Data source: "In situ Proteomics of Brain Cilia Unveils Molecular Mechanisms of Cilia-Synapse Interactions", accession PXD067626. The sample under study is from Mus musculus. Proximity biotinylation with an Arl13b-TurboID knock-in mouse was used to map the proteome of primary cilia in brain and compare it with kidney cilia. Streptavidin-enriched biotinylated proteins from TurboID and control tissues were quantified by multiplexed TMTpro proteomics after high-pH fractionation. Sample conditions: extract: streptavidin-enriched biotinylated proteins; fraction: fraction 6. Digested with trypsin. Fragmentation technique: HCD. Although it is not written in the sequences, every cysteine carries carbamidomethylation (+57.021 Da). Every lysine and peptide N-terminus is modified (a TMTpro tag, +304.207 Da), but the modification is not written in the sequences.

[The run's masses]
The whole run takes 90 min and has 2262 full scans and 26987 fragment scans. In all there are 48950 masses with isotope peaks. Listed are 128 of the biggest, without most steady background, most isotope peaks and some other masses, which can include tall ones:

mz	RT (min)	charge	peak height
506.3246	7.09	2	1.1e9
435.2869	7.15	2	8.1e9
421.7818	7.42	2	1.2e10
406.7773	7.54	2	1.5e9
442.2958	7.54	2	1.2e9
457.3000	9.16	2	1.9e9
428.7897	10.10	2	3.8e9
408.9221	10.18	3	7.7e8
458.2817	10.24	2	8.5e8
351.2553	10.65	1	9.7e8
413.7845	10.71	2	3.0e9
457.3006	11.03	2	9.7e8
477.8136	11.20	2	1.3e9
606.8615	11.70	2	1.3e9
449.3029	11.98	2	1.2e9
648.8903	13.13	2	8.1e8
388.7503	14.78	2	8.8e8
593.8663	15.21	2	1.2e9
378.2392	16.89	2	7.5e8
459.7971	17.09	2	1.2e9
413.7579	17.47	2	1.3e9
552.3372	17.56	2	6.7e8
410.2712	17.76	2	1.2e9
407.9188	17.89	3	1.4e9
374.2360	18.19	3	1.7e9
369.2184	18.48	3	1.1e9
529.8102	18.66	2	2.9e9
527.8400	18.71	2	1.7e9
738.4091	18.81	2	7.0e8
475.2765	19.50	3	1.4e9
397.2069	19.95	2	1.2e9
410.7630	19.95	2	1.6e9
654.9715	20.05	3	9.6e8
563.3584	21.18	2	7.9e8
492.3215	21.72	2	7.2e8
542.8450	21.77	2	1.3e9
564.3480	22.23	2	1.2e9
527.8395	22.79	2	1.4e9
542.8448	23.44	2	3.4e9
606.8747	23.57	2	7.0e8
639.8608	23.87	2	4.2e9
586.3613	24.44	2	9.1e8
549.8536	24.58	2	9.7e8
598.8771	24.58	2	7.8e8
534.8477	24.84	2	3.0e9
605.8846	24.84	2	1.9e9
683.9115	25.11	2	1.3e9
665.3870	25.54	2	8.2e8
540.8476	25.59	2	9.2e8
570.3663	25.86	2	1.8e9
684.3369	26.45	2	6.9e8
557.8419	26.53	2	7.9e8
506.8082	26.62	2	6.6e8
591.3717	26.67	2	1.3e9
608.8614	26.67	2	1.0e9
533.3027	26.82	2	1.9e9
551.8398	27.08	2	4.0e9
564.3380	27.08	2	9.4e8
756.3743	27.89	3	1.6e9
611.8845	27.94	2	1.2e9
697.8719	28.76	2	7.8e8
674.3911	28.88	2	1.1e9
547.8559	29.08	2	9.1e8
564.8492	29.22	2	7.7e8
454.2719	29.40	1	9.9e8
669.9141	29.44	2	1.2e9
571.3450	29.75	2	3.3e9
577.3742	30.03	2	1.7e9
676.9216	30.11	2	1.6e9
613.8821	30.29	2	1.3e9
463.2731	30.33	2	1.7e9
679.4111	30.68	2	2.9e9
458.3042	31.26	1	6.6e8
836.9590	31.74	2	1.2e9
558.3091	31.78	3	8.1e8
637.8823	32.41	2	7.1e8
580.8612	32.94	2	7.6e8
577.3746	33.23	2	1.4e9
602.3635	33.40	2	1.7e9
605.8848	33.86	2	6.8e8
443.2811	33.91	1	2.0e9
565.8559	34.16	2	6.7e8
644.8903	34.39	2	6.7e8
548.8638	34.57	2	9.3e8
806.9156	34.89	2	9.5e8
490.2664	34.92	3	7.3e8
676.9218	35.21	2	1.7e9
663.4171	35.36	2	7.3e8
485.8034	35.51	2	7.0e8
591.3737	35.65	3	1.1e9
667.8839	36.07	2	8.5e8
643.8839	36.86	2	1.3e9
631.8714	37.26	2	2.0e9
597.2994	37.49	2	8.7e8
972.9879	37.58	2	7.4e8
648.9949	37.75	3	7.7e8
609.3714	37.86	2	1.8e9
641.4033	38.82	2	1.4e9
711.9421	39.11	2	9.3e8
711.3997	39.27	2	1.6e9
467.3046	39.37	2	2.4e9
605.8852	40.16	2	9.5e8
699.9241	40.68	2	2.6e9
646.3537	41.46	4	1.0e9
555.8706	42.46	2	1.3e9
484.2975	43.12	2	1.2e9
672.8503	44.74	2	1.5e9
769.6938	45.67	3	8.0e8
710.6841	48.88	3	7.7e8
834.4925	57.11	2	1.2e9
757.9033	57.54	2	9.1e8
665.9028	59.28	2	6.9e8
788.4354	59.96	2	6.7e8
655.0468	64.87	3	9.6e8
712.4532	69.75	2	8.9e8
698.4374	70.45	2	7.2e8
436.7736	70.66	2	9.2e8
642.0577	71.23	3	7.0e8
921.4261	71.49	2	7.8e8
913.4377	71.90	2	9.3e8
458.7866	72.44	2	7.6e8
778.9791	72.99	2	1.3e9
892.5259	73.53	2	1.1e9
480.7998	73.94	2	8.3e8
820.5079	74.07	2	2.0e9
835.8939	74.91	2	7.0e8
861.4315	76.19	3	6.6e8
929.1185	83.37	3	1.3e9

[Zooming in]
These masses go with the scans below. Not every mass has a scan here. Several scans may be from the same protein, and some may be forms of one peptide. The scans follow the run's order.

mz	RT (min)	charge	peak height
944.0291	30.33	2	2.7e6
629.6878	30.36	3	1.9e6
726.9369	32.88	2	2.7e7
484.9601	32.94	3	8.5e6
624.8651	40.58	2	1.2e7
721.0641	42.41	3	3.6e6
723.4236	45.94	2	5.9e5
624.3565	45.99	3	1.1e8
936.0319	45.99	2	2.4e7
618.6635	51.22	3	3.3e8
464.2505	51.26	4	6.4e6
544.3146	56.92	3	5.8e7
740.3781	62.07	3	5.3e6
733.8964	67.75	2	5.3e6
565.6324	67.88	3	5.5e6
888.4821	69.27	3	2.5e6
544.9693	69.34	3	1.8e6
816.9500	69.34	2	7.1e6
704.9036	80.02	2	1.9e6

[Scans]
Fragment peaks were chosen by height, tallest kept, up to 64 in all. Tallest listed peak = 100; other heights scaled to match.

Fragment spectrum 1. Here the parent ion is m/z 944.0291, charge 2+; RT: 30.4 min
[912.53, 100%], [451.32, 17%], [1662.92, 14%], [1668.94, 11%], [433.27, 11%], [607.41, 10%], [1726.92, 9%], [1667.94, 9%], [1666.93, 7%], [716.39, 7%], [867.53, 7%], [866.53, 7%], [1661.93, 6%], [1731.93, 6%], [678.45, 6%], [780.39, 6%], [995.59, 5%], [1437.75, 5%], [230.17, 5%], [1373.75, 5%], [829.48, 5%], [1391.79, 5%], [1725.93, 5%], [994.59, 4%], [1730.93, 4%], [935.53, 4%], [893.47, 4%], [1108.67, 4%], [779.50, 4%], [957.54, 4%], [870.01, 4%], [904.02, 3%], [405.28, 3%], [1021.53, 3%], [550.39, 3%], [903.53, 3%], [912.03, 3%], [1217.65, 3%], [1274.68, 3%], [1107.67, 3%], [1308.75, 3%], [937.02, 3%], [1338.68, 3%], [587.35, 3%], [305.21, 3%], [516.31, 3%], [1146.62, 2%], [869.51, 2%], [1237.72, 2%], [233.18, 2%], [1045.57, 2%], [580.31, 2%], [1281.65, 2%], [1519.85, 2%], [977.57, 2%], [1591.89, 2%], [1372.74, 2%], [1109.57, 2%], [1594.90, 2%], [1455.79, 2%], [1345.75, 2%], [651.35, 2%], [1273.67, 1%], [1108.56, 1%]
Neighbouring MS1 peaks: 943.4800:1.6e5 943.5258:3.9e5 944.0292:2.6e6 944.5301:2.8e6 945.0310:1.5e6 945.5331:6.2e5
Candidates, best first:
- QM[+15.9949]AEIQSTAGVK, probability 99%
Peak assignments: 451.32 y1, 550.39 y2, 607.41 y3, 678.45 y4, 779.50 y5, 866.53 y6, 994.59 y7, 1107.67 y8, 433.27 b1, 580.31 b2, 651.35 b3, 780.39 b4, 893.47 b5, 1021.53 b6, 1108.56 b7, 977.57 y7-NH3, 516.31 b2-CH4SO, 587.35 b3-CH4SO, 716.39 b4-CH4SO, 829.48 b5-CH4SO, 957.54 b6-CH4SO, 1273.67 b10-CH4SO, 1372.74 b11-CH4SO, 405.28 a1, 912.03 precursor-CH4SO²⁺, 305.21 whole tag, 867.53 y6+i, 1109.57 b7+i

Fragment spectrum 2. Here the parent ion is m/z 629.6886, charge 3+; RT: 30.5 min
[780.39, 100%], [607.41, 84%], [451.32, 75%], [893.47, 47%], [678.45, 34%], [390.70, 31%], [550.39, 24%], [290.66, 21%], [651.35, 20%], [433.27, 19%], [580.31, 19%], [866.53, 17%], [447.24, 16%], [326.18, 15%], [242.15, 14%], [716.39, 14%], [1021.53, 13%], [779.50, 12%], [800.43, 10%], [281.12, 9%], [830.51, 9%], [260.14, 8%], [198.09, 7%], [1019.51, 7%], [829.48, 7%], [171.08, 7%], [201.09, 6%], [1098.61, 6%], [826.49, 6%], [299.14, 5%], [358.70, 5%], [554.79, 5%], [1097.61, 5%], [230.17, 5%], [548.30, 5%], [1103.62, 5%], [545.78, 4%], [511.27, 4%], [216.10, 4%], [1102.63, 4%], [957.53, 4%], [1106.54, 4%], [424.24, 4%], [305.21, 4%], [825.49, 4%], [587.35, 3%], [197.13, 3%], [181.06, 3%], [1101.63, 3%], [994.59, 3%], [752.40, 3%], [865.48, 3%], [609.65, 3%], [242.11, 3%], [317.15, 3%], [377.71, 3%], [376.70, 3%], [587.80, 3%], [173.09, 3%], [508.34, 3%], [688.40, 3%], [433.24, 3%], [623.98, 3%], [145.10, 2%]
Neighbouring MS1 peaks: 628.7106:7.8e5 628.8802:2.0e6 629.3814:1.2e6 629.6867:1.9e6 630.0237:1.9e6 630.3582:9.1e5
The same neutral mass as scan 1, in a different charge state and at about the same time. The peaks in common include that scan's b6, y1, y2, y3, y4, y5, y6 and y7.
Candidates, best first:
- QM[+15.9949]AEIQSTAGVK, probability 99%
Peak assignments: 451.32 y1, 550.39 y2, 607.41 y3, 678.45 y4, 779.50 y5, 866.53 y6, 994.59 y7, 433.27 b1, 580.31 b2, 651.35 b3, 780.39 b4, 893.47 b5, 1021.53 b6, 587.35 b3-CH4SO, 716.39 b4-CH4SO, 829.48 b5-CH4SO, 957.53 b6-CH4SO, 752.40 a4, 865.48 a5, 145.10 int TA-CO, 173.09 int TA, 198.09 int QS-H2O, 201.09 int AE, 216.10 int QS, 242.15 int IQ, 299.14 int QST-H2O, 317.15 int QST, 305.21 whole tag

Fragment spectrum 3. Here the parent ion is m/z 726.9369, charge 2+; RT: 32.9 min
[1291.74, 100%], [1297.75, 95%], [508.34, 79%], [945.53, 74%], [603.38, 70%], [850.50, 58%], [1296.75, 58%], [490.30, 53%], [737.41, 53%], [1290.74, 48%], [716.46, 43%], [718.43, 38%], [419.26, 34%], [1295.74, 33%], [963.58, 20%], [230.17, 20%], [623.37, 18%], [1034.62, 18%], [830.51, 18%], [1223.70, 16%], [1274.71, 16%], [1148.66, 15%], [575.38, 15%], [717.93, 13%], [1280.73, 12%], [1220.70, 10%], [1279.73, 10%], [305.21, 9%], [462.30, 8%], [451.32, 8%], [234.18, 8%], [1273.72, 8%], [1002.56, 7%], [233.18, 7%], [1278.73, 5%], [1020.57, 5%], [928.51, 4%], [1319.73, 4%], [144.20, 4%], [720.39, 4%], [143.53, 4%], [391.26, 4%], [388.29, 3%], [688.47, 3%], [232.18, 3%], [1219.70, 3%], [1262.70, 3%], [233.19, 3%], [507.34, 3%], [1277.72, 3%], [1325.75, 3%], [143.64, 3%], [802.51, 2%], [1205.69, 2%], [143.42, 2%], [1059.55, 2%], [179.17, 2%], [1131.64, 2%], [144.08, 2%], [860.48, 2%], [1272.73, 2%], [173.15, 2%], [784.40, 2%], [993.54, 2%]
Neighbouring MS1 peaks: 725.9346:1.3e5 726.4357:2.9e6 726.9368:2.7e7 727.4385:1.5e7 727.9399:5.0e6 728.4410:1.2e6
Candidates, best first:
- NAIINDGK, probability 99%
Peak assignments: 451.32 y1, 508.34 y2, 623.37 y3, 737.41 y4, 850.50 y5, 963.58 y6, 1034.62 y7, 419.26 b1, 490.30 b2, 603.38 b3, 716.46 b4, 830.51 b5, 945.53 b6, 1002.56 b7, 720.39 y4-NH3, 928.51 b6-NH3, 391.26 a1, 462.30 a2, 575.38 a3, 688.47 a4, 802.51 a5, 717.93 precursor-H2O²⁺, 718.43 precursor-NH3²⁺, 305.21 whole tag

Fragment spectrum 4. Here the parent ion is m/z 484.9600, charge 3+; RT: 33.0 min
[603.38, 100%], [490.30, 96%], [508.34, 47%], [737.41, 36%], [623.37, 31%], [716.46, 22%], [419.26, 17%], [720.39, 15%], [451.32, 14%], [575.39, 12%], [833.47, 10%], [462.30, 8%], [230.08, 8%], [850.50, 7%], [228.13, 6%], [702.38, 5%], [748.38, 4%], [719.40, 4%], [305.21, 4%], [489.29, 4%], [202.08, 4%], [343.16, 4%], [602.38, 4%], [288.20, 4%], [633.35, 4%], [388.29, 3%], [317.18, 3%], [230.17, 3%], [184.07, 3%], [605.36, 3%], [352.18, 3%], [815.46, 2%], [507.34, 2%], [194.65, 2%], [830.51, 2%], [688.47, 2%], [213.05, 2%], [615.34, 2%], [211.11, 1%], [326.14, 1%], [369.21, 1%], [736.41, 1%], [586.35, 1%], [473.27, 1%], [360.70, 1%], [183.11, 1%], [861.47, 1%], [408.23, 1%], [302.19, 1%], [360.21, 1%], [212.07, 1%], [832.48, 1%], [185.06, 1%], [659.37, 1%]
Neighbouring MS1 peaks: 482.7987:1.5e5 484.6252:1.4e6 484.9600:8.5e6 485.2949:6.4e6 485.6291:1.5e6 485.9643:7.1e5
The same neutral mass as scan 3, in a different charge state and at about the same time. Shared peaks include scan 3's b3, b4, b5, y1, y2, y3, y4 and y5.
Candidates, best first:
- NAIINDGK, probability 99%
Peak assignments: 451.32 y1, 508.34 y2, 623.37 y3, 737.41 y4, 369.21 y4²⁺, 850.50 y5, 419.26 b1, 490.30 b2, 603.38 b3, 716.46 b4, 830.51 b5, 605.36 y3-H2O, 719.40 y4-H2O, 720.39 y4-NH3, 360.21 y4-H2O²⁺, 360.70 y4-NH3²⁺, 832.48 y5-H2O, 833.47 y5-NH3, 473.27 b2-NH3, 586.35 b3-NH3, 462.30 a2, 575.39 a3, 688.47 a4, 202.08 int ND-CO, 228.13 int IN, 230.08 int ND, 343.16 int IND, 305.21 whole tag

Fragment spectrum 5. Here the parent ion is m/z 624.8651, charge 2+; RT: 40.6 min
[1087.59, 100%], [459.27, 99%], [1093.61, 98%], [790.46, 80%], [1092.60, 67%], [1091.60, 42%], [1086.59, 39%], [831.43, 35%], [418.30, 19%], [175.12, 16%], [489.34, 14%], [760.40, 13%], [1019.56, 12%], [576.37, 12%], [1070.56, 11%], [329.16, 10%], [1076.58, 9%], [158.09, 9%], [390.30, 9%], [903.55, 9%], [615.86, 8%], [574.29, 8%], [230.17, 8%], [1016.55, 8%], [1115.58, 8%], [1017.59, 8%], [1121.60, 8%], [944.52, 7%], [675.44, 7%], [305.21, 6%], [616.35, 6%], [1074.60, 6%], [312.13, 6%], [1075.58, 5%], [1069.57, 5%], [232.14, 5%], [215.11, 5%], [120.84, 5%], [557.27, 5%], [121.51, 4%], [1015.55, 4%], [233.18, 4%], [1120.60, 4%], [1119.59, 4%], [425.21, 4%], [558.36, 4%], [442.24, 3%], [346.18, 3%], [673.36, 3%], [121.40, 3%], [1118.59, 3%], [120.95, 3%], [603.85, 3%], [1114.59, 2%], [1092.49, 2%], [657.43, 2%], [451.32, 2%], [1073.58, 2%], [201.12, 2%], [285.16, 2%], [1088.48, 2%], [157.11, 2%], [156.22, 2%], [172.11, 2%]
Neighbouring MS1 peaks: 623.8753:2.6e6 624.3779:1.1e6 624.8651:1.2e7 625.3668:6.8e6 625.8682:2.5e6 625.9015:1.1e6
Candidates, best first:
- LASVDLNGR, probability 99%
Peak assignments: 175.12 y1, 232.14 y2, 346.18 y3, 459.27 y4, 574.29 y5, 673.36 y6, 760.40 y7, 831.43 y8, 418.30 b1, 489.34 b2, 576.37 b3, 675.44 b4, 790.46 b5, 903.55 b6, 1017.59 b7, 157.11 y1-H2O, 158.09 y1-NH3, 215.11 y2-NH3, 329.16 y3-NH3, 442.24 y4-NH3, 557.27 y5-NH3, 558.36 b3-H2O, 657.43 b4-H2O, 390.30 a1, 615.86 precursor-H2O²⁺, 616.35 precursor-NH3²⁺, 285.16 int LNG, 305.21 whole tag

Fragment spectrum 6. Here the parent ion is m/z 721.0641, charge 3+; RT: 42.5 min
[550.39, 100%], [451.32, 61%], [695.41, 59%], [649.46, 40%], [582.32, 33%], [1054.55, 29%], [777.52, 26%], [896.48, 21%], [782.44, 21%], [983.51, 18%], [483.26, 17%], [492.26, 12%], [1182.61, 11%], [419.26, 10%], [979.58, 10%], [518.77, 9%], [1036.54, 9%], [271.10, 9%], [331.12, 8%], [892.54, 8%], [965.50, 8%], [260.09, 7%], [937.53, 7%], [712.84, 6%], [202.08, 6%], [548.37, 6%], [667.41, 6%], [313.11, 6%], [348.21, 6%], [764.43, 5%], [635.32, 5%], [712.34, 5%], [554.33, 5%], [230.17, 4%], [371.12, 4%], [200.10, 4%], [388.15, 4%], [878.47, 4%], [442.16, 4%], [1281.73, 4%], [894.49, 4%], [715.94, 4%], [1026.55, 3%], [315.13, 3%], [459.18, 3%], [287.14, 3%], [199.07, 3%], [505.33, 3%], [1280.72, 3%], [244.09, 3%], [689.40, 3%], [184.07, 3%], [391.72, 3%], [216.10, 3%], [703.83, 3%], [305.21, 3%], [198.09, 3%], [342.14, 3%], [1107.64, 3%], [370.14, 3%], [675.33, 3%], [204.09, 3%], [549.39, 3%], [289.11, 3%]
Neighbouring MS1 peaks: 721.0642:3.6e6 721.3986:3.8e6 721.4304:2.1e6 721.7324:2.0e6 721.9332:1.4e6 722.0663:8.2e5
Candidates, best first:
- NYISNSAQSN[+0.9840]GAVVK, probability 99%
Peak assignments: 451.32 y1, 550.39 y2, 649.46 y3, 777.52 y5, 892.54 y6, 979.58 y7, 1107.64 y8, 419.26 b1, 582.32 b2, 695.41 b3, 782.44 b4, 896.48 b5, 983.51 b6, 1054.55 b7, 1182.61 b8, 764.43 b4-H2O, 878.47 b5-H2O, 965.50 b6-H2O, 1036.54 b7-H2O, 667.41 a3, 1026.55 a7, 184.07 int SN-H2O, 198.09 int QS-H2O, 200.10 int AQ, 202.08 int SN, 216.10 int QS, 244.09 int N[+0.9840]GA, 260.09 int SN[+0.9840]G, 271.10 int SNS-H2O, 287.14 int SAQ, 289.11 int SNS, 313.11 int QSN[+0.9840]-H2O, 331.12 int QSN[+0.9840], 388.15 int QSN[+0.9840]G, 305.21 whole tag

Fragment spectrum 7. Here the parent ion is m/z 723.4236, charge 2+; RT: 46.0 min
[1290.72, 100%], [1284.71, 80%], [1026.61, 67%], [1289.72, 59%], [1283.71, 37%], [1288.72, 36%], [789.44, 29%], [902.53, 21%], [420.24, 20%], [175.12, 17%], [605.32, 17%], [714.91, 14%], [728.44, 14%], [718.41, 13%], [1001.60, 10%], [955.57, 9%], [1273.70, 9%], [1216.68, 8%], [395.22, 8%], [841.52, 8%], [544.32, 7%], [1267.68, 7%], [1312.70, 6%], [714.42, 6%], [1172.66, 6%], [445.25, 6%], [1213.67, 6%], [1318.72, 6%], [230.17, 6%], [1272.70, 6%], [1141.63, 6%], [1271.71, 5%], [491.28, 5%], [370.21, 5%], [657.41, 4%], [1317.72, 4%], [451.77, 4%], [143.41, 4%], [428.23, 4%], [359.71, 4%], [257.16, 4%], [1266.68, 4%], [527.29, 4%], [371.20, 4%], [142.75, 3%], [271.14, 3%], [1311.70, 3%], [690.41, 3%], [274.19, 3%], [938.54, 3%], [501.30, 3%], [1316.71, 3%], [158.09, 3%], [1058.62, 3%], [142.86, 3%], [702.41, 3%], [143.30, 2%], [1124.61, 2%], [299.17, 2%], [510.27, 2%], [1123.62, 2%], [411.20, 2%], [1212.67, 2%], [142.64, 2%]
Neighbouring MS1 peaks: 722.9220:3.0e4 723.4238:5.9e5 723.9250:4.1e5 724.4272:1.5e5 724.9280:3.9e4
Candidates, best first:
- DANIAIVGNVR, probability 99%
Peak assignments: 175.12 y1, 274.19 y2, 445.25 y4, 544.32 y5, 657.41 y6, 728.44 y7, 841.52 y8, 955.57 y9, 1026.61 y10, 420.24 b1, 491.28 b2, 605.32 b3, 718.41 b4, 789.44 b5, 902.53 b6, 1001.60 b7, 1058.62 b8, 1172.66 b9, 158.09 y1-NH3, 257.16 y2-NH3, 371.20 y3-NH3, 428.23 y4-NH3, 527.29 y5-NH3, 938.54 y9-NH3, 690.41 a4, 714.42 precursor-H2O²⁺, 714.91 precursor-NH3²⁺, 271.14 int VGN, 299.17 int ANI, 370.21 int ANIA

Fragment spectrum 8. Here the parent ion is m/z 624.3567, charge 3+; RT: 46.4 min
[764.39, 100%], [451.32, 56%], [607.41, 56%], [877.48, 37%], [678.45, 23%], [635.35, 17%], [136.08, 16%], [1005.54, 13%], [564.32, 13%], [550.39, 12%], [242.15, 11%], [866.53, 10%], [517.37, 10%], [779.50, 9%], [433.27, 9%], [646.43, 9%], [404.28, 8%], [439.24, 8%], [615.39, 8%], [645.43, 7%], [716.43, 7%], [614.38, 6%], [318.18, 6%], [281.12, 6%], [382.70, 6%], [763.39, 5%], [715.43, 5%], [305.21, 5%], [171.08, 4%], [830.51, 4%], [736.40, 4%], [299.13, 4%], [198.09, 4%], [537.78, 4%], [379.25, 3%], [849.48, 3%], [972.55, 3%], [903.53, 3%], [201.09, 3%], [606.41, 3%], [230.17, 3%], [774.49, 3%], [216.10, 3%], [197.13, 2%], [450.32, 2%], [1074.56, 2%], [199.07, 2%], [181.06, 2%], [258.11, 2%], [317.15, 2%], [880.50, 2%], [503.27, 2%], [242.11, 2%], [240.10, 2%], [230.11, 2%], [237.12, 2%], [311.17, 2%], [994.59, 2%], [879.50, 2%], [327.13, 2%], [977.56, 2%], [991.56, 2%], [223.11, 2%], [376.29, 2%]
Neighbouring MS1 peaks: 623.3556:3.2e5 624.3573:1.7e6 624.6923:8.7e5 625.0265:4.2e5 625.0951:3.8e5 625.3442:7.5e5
Relative to scan 1, the neutral mass is about 16.00 Da lighter. The peaks in common include that scan's b1, y1, y2, y3, y4, y5, y6 and y7. Moved by the same mass: that scan's b2 to 564.32, b3 to 635.35, b4 to 764.39, b5 to 877.48, b6 to 1005.54.
Candidates, best first:
- QMAEIQSTAGVK, probability 99%
Peak assignments: 451.32 y1, 550.39 y2, 607.41 y3, 678.45 y4, 779.50 y5, 866.53 y6, 994.59 y7, 433.27 b1, 564.32 b2, 635.35 b3, 764.39 b4, 877.48 b5, 1005.54 b6, 977.56 y7-NH3, 1074.56 b7-H2O, 736.40 a4, 849.48 a5, 198.09 int QS-H2O, 201.09 int AE, 216.10 int QS, 230.11 int TAG, 242.15 int IQ, 299.13 int QST-H2O, 317.15 int QST, 305.21 whole tag

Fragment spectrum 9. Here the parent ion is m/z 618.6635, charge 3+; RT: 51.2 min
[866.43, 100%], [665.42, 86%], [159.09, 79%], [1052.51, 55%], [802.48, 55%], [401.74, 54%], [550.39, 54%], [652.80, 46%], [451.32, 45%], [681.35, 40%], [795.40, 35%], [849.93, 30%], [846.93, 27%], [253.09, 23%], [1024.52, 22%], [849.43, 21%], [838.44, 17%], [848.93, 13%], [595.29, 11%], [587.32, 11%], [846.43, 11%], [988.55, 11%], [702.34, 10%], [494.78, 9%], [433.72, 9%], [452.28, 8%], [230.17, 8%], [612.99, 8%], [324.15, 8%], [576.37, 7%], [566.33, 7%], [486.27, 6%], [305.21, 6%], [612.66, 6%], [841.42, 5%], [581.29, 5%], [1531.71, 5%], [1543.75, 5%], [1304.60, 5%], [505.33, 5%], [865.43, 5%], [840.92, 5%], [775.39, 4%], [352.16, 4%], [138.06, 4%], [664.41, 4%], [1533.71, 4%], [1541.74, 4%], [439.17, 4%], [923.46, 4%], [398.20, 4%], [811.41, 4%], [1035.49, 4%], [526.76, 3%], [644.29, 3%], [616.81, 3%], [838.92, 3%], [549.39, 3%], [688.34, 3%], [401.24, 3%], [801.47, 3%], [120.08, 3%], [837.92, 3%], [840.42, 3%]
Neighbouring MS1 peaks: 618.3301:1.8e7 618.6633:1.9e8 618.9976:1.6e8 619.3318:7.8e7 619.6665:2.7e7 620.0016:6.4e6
Candidates, best first:
- FNDNAWHDVK, probability 99%
Peak assignments: 451.32 y1, 550.39 y2, 665.42 y3, 802.48 y4, 401.74 y4²⁺, 988.55 y5, 494.78 y5²⁺, 587.32 y7²⁺, 452.28 b1, 566.33 b2, 681.35 b3, 795.40 b4, 866.43 b5, 1052.51 b6, 595.29 b7²⁺, 1304.60 b8, 652.80 b8²⁺, 702.34 b9²⁺, 486.27 y5-NH3²⁺, 1035.49 b6-NH3, 644.29 b8-NH3²⁺, 838.44 a5, 1024.52 a6, 612.66 precursor-H2O³⁺, 612.99 precursor-NH3³⁺, 253.09 int HD, 324.15 int WH, 352.16 int HDV, 439.17 int WHD, 120.08 Imm-F, 159.09 Imm-W, 305.21 whole tag

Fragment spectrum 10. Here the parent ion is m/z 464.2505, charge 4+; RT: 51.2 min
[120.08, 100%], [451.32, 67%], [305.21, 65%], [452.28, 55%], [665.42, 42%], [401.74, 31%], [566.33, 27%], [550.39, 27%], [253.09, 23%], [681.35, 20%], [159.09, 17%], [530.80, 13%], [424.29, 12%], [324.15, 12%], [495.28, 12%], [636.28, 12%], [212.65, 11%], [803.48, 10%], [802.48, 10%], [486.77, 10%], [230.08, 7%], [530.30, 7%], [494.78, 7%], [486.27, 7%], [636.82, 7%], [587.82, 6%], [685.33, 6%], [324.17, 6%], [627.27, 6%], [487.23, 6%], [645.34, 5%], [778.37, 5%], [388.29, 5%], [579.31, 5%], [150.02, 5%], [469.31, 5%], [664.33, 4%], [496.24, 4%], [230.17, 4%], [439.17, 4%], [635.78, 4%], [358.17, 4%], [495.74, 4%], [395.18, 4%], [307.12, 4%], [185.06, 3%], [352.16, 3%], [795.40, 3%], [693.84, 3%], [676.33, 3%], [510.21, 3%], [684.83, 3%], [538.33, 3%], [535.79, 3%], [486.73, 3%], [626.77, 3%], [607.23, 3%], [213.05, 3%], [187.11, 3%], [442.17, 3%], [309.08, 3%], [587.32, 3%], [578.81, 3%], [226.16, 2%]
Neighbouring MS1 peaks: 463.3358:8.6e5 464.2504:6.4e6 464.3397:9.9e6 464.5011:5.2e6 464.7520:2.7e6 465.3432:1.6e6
The same neutral mass as scan 9, at another charge and at about the same time. Recurring here: that scan's b4, y1, y2, y3, y4, y4²⁺, y5²⁺ and y7²⁺.
Candidates, best first:
- FNDNAWHDVK, probability 99%
Peak assignments: 451.32 y1, 226.16 y1²⁺, 550.39 y2, 665.42 y3, 802.48 y4, 401.74 y4²⁺, 494.78 y5²⁺, 530.30 y6²⁺, 587.32 y7²⁺, 452.28 b1, 566.33 b2, 681.35 b3, 795.40 b4, 486.27 y5-NH3²⁺, 578.81 y7-NH3²⁺, 664.33 b3-NH3, 778.37 b4-NH3, 424.29 a1, 538.33 a2, 230.08 int ND, 253.09 int HD, 324.15 int WH, 352.16 int HDV, 395.18 int AWH, 439.17 int WHD, 510.21 int AWHD, 120.08 Imm-F, 159.09 Imm-W, 305.21 whole tag, 803.48 y4+i

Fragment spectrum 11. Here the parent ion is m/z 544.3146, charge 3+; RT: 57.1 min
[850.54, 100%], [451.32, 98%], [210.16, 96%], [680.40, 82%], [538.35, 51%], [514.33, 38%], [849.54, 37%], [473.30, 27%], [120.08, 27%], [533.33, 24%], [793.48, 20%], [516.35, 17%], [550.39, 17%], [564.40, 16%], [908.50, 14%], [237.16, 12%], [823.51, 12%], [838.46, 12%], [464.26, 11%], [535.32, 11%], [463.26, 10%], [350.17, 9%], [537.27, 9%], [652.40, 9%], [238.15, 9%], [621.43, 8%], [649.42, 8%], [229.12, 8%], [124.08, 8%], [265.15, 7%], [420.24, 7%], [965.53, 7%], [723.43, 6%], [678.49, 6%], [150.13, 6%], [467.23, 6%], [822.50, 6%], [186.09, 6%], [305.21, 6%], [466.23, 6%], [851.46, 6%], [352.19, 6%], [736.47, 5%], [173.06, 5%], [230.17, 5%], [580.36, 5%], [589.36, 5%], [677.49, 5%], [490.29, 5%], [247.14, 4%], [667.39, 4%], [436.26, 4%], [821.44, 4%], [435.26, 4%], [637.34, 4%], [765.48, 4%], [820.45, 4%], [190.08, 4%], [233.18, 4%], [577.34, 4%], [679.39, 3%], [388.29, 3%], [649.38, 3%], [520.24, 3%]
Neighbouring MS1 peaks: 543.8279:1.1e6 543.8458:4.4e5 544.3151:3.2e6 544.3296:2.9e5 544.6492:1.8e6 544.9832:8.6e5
Candidates, best first:
- DLFIDGQSK, probability 99%
Peak assignments: 451.32 y1, 538.35 y2, 723.43 y4, 838.46 y5, 420.24 b1, 533.33 b2, 680.40 b3, 793.48 b4, 908.50 b5, 965.53 b6, 649.38 y3-NH3, 820.45 y5-H2O, 821.44 y5-NH3, 652.40 a3, 765.48 a4, 120.08 Imm-F, 305.21 whole tag

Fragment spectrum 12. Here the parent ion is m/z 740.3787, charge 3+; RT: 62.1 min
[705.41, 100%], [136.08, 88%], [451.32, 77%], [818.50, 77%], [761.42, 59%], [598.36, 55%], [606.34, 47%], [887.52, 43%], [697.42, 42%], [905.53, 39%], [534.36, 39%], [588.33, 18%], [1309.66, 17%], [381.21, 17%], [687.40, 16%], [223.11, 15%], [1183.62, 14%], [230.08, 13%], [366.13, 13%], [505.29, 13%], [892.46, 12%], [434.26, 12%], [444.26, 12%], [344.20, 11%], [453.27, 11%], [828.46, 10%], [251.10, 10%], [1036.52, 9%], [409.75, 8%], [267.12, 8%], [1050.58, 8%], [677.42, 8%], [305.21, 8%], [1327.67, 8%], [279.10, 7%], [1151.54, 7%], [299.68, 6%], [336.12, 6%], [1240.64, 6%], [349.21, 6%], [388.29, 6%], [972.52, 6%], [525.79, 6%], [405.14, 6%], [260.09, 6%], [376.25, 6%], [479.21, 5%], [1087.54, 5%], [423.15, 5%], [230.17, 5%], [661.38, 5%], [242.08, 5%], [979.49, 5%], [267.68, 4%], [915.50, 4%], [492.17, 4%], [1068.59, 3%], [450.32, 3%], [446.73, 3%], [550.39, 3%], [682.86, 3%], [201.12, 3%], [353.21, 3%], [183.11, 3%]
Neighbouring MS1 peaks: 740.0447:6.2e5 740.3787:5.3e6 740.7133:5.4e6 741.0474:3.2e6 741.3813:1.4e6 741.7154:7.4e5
Candidates, best first:
- EATVLSYDGSMYM[+15.9949]K, probability 90%
Peak assignments: 451.32 y1, 598.36 y2, 299.68 y2²⁺, 761.42 y3, 381.21 y3²⁺, 892.46 y4, 446.73 y4²⁺, 979.49 y5, 1036.52 y6, 1151.54 y7, 434.26 b1, 505.29 b2, 606.34 b3, 705.41 b4, 818.50 b5, 905.53 b6, 1068.59 b7, 1183.62 b8, 1240.64 b9, 1327.67 b10, 534.36 y2-CH4SO, 267.68 y2-CH4SO²⁺, 697.42 y3-CH4SO, 349.21 y3-CH4SO²⁺, 828.46 y4-CH4SO, 915.50 y5-CH4SO, 972.52 y6-CH4SO, 1087.54 y7-CH4SO, 588.33 b3-H2O, 687.40 b4-H2O, 887.52 b6-H2O, 1050.58 b7-H2O, 1309.66 b10-H2O, 677.42 a4, 183.11 int TV-H2O, 201.12 int TV, 223.11 int SY-CO, 242.08 int DGS-H2O, 251.10 int SY, 260.09 int DGS, 279.10 int YD, 336.12 int YDG, 366.13 int SYD, 423.15 int SYDG, 479.21 int LSYD, 136.08 Imm-Y, 305.21 whole tag

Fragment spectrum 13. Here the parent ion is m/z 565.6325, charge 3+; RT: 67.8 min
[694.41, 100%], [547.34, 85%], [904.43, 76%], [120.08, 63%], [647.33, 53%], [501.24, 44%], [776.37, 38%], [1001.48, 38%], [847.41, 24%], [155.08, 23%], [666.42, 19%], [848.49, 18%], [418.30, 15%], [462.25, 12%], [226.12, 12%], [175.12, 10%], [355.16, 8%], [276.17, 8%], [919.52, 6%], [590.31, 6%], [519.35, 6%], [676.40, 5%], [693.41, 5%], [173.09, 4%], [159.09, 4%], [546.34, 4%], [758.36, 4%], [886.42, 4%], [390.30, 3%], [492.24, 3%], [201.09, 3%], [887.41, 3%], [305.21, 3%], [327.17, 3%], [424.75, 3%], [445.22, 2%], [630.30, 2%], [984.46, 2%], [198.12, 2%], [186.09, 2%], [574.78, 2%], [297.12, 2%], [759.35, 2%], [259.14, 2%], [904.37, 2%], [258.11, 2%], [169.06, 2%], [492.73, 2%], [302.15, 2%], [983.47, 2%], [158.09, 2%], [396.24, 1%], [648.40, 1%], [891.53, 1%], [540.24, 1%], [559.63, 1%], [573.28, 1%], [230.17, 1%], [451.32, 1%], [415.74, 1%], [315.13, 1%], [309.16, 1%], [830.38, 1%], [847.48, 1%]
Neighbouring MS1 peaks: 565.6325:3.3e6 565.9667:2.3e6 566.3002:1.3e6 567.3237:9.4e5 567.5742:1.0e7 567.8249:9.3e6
Candidates, best first:
- LEFPGAEGQWTR, probability 99%
Peak assignments: 175.12 y1, 276.17 y2, 462.25 y3, 590.31 y4, 647.33 y5, 776.37 y6, 847.41 y7, 904.43 y8, 1001.48 y9, 501.24 y9²⁺, 574.78 y10²⁺, 418.30 b1, 547.34 b2, 694.41 b3, 848.49 b5, 919.52 b6, 158.09 y1-NH3, 259.14 y2-NH3, 445.22 y3-NH3, 573.28 y4-NH3, 630.30 y5-NH3, 758.36 y6-H2O, 759.35 y6-NH3, 830.38 y7-NH3, 886.42 y8-H2O, 887.41 y8-NH3, 983.47 y9-H2O, 984.46 y9-NH3, 492.24 y9-H2O²⁺, 492.73 y9-NH3²⁺, 676.40 b3-H2O, 390.30 a1, 519.35 a2, 666.42 a3, 891.53 a6, 559.63 precursor-H2O³⁺, 155.08 int PG, 173.09 int AE-CO, 186.09 int GQ, 201.09 int AE, 226.12 int PGA, 258.11 int GAE, 297.12 int EGQ-H2O, 302.15 int FPG, 315.13 int EGQ, 355.16 int PGAE, 540.24 int PGAEGQ, 120.08 Imm-F, 159.09 Imm-W, 305.21 whole tag

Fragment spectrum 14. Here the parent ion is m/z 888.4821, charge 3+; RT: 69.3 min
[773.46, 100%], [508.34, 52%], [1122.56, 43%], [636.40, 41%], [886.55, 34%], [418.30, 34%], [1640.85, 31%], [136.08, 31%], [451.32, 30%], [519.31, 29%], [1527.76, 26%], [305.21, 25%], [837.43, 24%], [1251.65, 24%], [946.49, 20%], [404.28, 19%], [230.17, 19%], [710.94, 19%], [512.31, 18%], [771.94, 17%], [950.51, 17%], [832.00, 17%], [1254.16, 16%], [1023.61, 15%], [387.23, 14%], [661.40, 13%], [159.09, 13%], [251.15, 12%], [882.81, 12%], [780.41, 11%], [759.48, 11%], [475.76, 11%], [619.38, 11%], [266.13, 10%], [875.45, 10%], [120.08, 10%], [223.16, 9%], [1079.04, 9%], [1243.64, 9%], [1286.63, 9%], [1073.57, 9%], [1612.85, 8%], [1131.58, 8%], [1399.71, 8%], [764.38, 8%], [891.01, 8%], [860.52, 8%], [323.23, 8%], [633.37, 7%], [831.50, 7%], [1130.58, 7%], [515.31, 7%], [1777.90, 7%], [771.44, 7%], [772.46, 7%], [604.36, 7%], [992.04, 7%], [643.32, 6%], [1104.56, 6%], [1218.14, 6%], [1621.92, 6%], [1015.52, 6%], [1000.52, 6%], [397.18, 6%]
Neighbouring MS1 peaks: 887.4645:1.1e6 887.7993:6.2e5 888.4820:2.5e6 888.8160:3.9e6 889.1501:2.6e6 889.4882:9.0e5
Candidates, best first:
- VDSSSGLGDYLELHIHQGK, probability 99%
Peak assignments: 451.32 y1, 508.34 y2, 636.40 y3, 773.46 y4, 387.23 y4²⁺, 886.55 y5, 1023.61 y6, 512.31 y6²⁺, 633.37 y8²⁺, 771.44 y10²⁺, 1130.58 y18²⁺, 404.28 b1, 519.31 b2, 780.41 b5, 837.43 b6, 950.51 b7, 1122.56 b9, 1527.76 b12, 1640.85 b13, 1777.90 b14, 619.38 y3-NH3, 1104.56 b9-H2O, 1612.85 a13, 882.81 precursor-NH3³⁺, 223.16 int LH-CO, 251.15 int LH, 266.13 int HQ, 136.08 Imm-Y, 305.21 whole tag

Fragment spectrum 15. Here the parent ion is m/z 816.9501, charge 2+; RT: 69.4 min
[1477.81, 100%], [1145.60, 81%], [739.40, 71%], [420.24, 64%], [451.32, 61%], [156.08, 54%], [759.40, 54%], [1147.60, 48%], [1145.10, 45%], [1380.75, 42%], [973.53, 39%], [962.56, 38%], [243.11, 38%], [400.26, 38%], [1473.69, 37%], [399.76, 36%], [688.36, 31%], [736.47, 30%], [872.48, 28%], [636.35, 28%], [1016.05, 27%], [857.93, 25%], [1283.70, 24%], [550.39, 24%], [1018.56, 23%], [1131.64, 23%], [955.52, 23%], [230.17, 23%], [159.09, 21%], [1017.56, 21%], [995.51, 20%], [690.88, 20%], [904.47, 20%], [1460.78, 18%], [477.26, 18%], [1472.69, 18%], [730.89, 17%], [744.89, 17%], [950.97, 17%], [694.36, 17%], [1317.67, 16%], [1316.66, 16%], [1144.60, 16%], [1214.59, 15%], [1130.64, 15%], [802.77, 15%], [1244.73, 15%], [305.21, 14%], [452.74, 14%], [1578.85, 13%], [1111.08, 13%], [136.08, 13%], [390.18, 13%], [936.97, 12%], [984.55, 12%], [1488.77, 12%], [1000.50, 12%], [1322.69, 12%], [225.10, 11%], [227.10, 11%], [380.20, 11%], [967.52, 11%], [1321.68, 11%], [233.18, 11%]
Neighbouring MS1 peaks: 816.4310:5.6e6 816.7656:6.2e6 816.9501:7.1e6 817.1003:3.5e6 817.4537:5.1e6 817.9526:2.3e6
Candidates, best first:
- TTEPNGLILFSH, probability 95%
Peak assignments: 156.08 y1, 243.11 y2, 390.18 y3, 636.35 b3, 904.47 b6, 1017.56 b7, 1130.64 b8, 225.10 y2-H2O, 305.21 whole tag, 1018.56 b7+i

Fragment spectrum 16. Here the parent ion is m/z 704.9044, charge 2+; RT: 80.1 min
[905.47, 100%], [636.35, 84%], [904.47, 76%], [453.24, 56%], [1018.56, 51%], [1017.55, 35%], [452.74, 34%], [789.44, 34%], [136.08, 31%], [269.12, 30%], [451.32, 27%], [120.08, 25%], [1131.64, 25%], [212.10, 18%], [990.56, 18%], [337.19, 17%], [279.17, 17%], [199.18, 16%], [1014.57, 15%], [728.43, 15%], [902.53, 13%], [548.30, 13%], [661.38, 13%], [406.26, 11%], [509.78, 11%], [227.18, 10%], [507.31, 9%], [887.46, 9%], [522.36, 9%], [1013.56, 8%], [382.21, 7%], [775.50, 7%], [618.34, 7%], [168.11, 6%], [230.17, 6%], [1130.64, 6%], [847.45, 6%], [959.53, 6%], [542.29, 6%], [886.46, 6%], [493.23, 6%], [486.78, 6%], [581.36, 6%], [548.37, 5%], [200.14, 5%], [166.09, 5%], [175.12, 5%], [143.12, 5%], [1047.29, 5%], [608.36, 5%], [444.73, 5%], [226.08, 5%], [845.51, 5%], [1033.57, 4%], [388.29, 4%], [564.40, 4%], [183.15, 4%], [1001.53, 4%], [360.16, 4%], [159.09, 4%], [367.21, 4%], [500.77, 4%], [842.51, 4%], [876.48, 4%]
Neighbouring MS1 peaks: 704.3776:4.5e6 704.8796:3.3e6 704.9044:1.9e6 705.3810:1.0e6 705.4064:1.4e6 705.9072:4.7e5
Candidates, best first:
- TTEPNGLLLF, probability 50%
- TTEPNGLILF, probability 50%
The I/L forms fit the peaks equally well.
Peak assignments (best match): 166.09 y1, 279.17 y2, 406.26 b1, 507.31 b2, 636.35 b3, 847.45 b5, 904.47 b6, 1017.55 b7, 1130.64 b8, 618.34 b3-H2O, 886.46 b6-H2O, 608.36 a3, 876.48 a6, 269.12 int PNG, 382.21 int PNGL, 120.08 Imm-F

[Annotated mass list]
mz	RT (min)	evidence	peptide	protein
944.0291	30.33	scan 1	QM[+15.9949]AEIQSTAGVK	Nrxn1
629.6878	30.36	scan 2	QM[+15.9949]AEIQSTAGVK	Nrxn1
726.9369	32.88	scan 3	NAIINDGK	Nrxn1
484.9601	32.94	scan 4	NAIINDGK	Nrxn1
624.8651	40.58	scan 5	LASVDLNGR	Nrxn1 (or a close relative)
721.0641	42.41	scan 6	NYISNSAQSN[+0.9840]GAVVK	Nrxn1 (or a close relative)
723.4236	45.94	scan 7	DANIAIVGNVR	Nrxn1
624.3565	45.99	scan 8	QMAEIQSTAGVK	Nrxn1
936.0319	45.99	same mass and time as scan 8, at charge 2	QMAEIQSTAGVK	Nrxn1
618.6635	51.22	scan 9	FNDNAWHDVK	Nrxn1 (or a close relative)
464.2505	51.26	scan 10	FNDNAWHDVK	Nrxn1 (or a close relative)
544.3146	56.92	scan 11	DLFIDGQSK	Nrxn1
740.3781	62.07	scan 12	EATVLSYDGSMYM[+15.9949]K	-
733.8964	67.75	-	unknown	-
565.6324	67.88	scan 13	LEFPGAEGQWTR	Nrxn1
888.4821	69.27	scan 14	VDSSSGLGDYLELHIHQGK	Nrxn1
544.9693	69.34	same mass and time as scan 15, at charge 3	TTEPNGLILFSH	Nrxn1
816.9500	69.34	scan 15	TTEPNGLILFSH	Nrxn1
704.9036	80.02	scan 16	TTEPNGLLLF (I or L uncertain)	Nrxn1 (or a close relative)

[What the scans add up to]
- Scans 1, 2, 3, 4, 5, 6, 7, 8, 9, 10, 11, 13, 14, 15 and 16: 11 peptides of Neurexin-1 (Nrxn1, Q9CS84). These scans cover residues 31-42, 362-371, 517-528, 653-661, 665-676, 1060-1068, 1175-1193, 1211-1218, 1322-1332 and 1477-1491 of its 1514 residues. 4 of the peptides could also come from a close relative.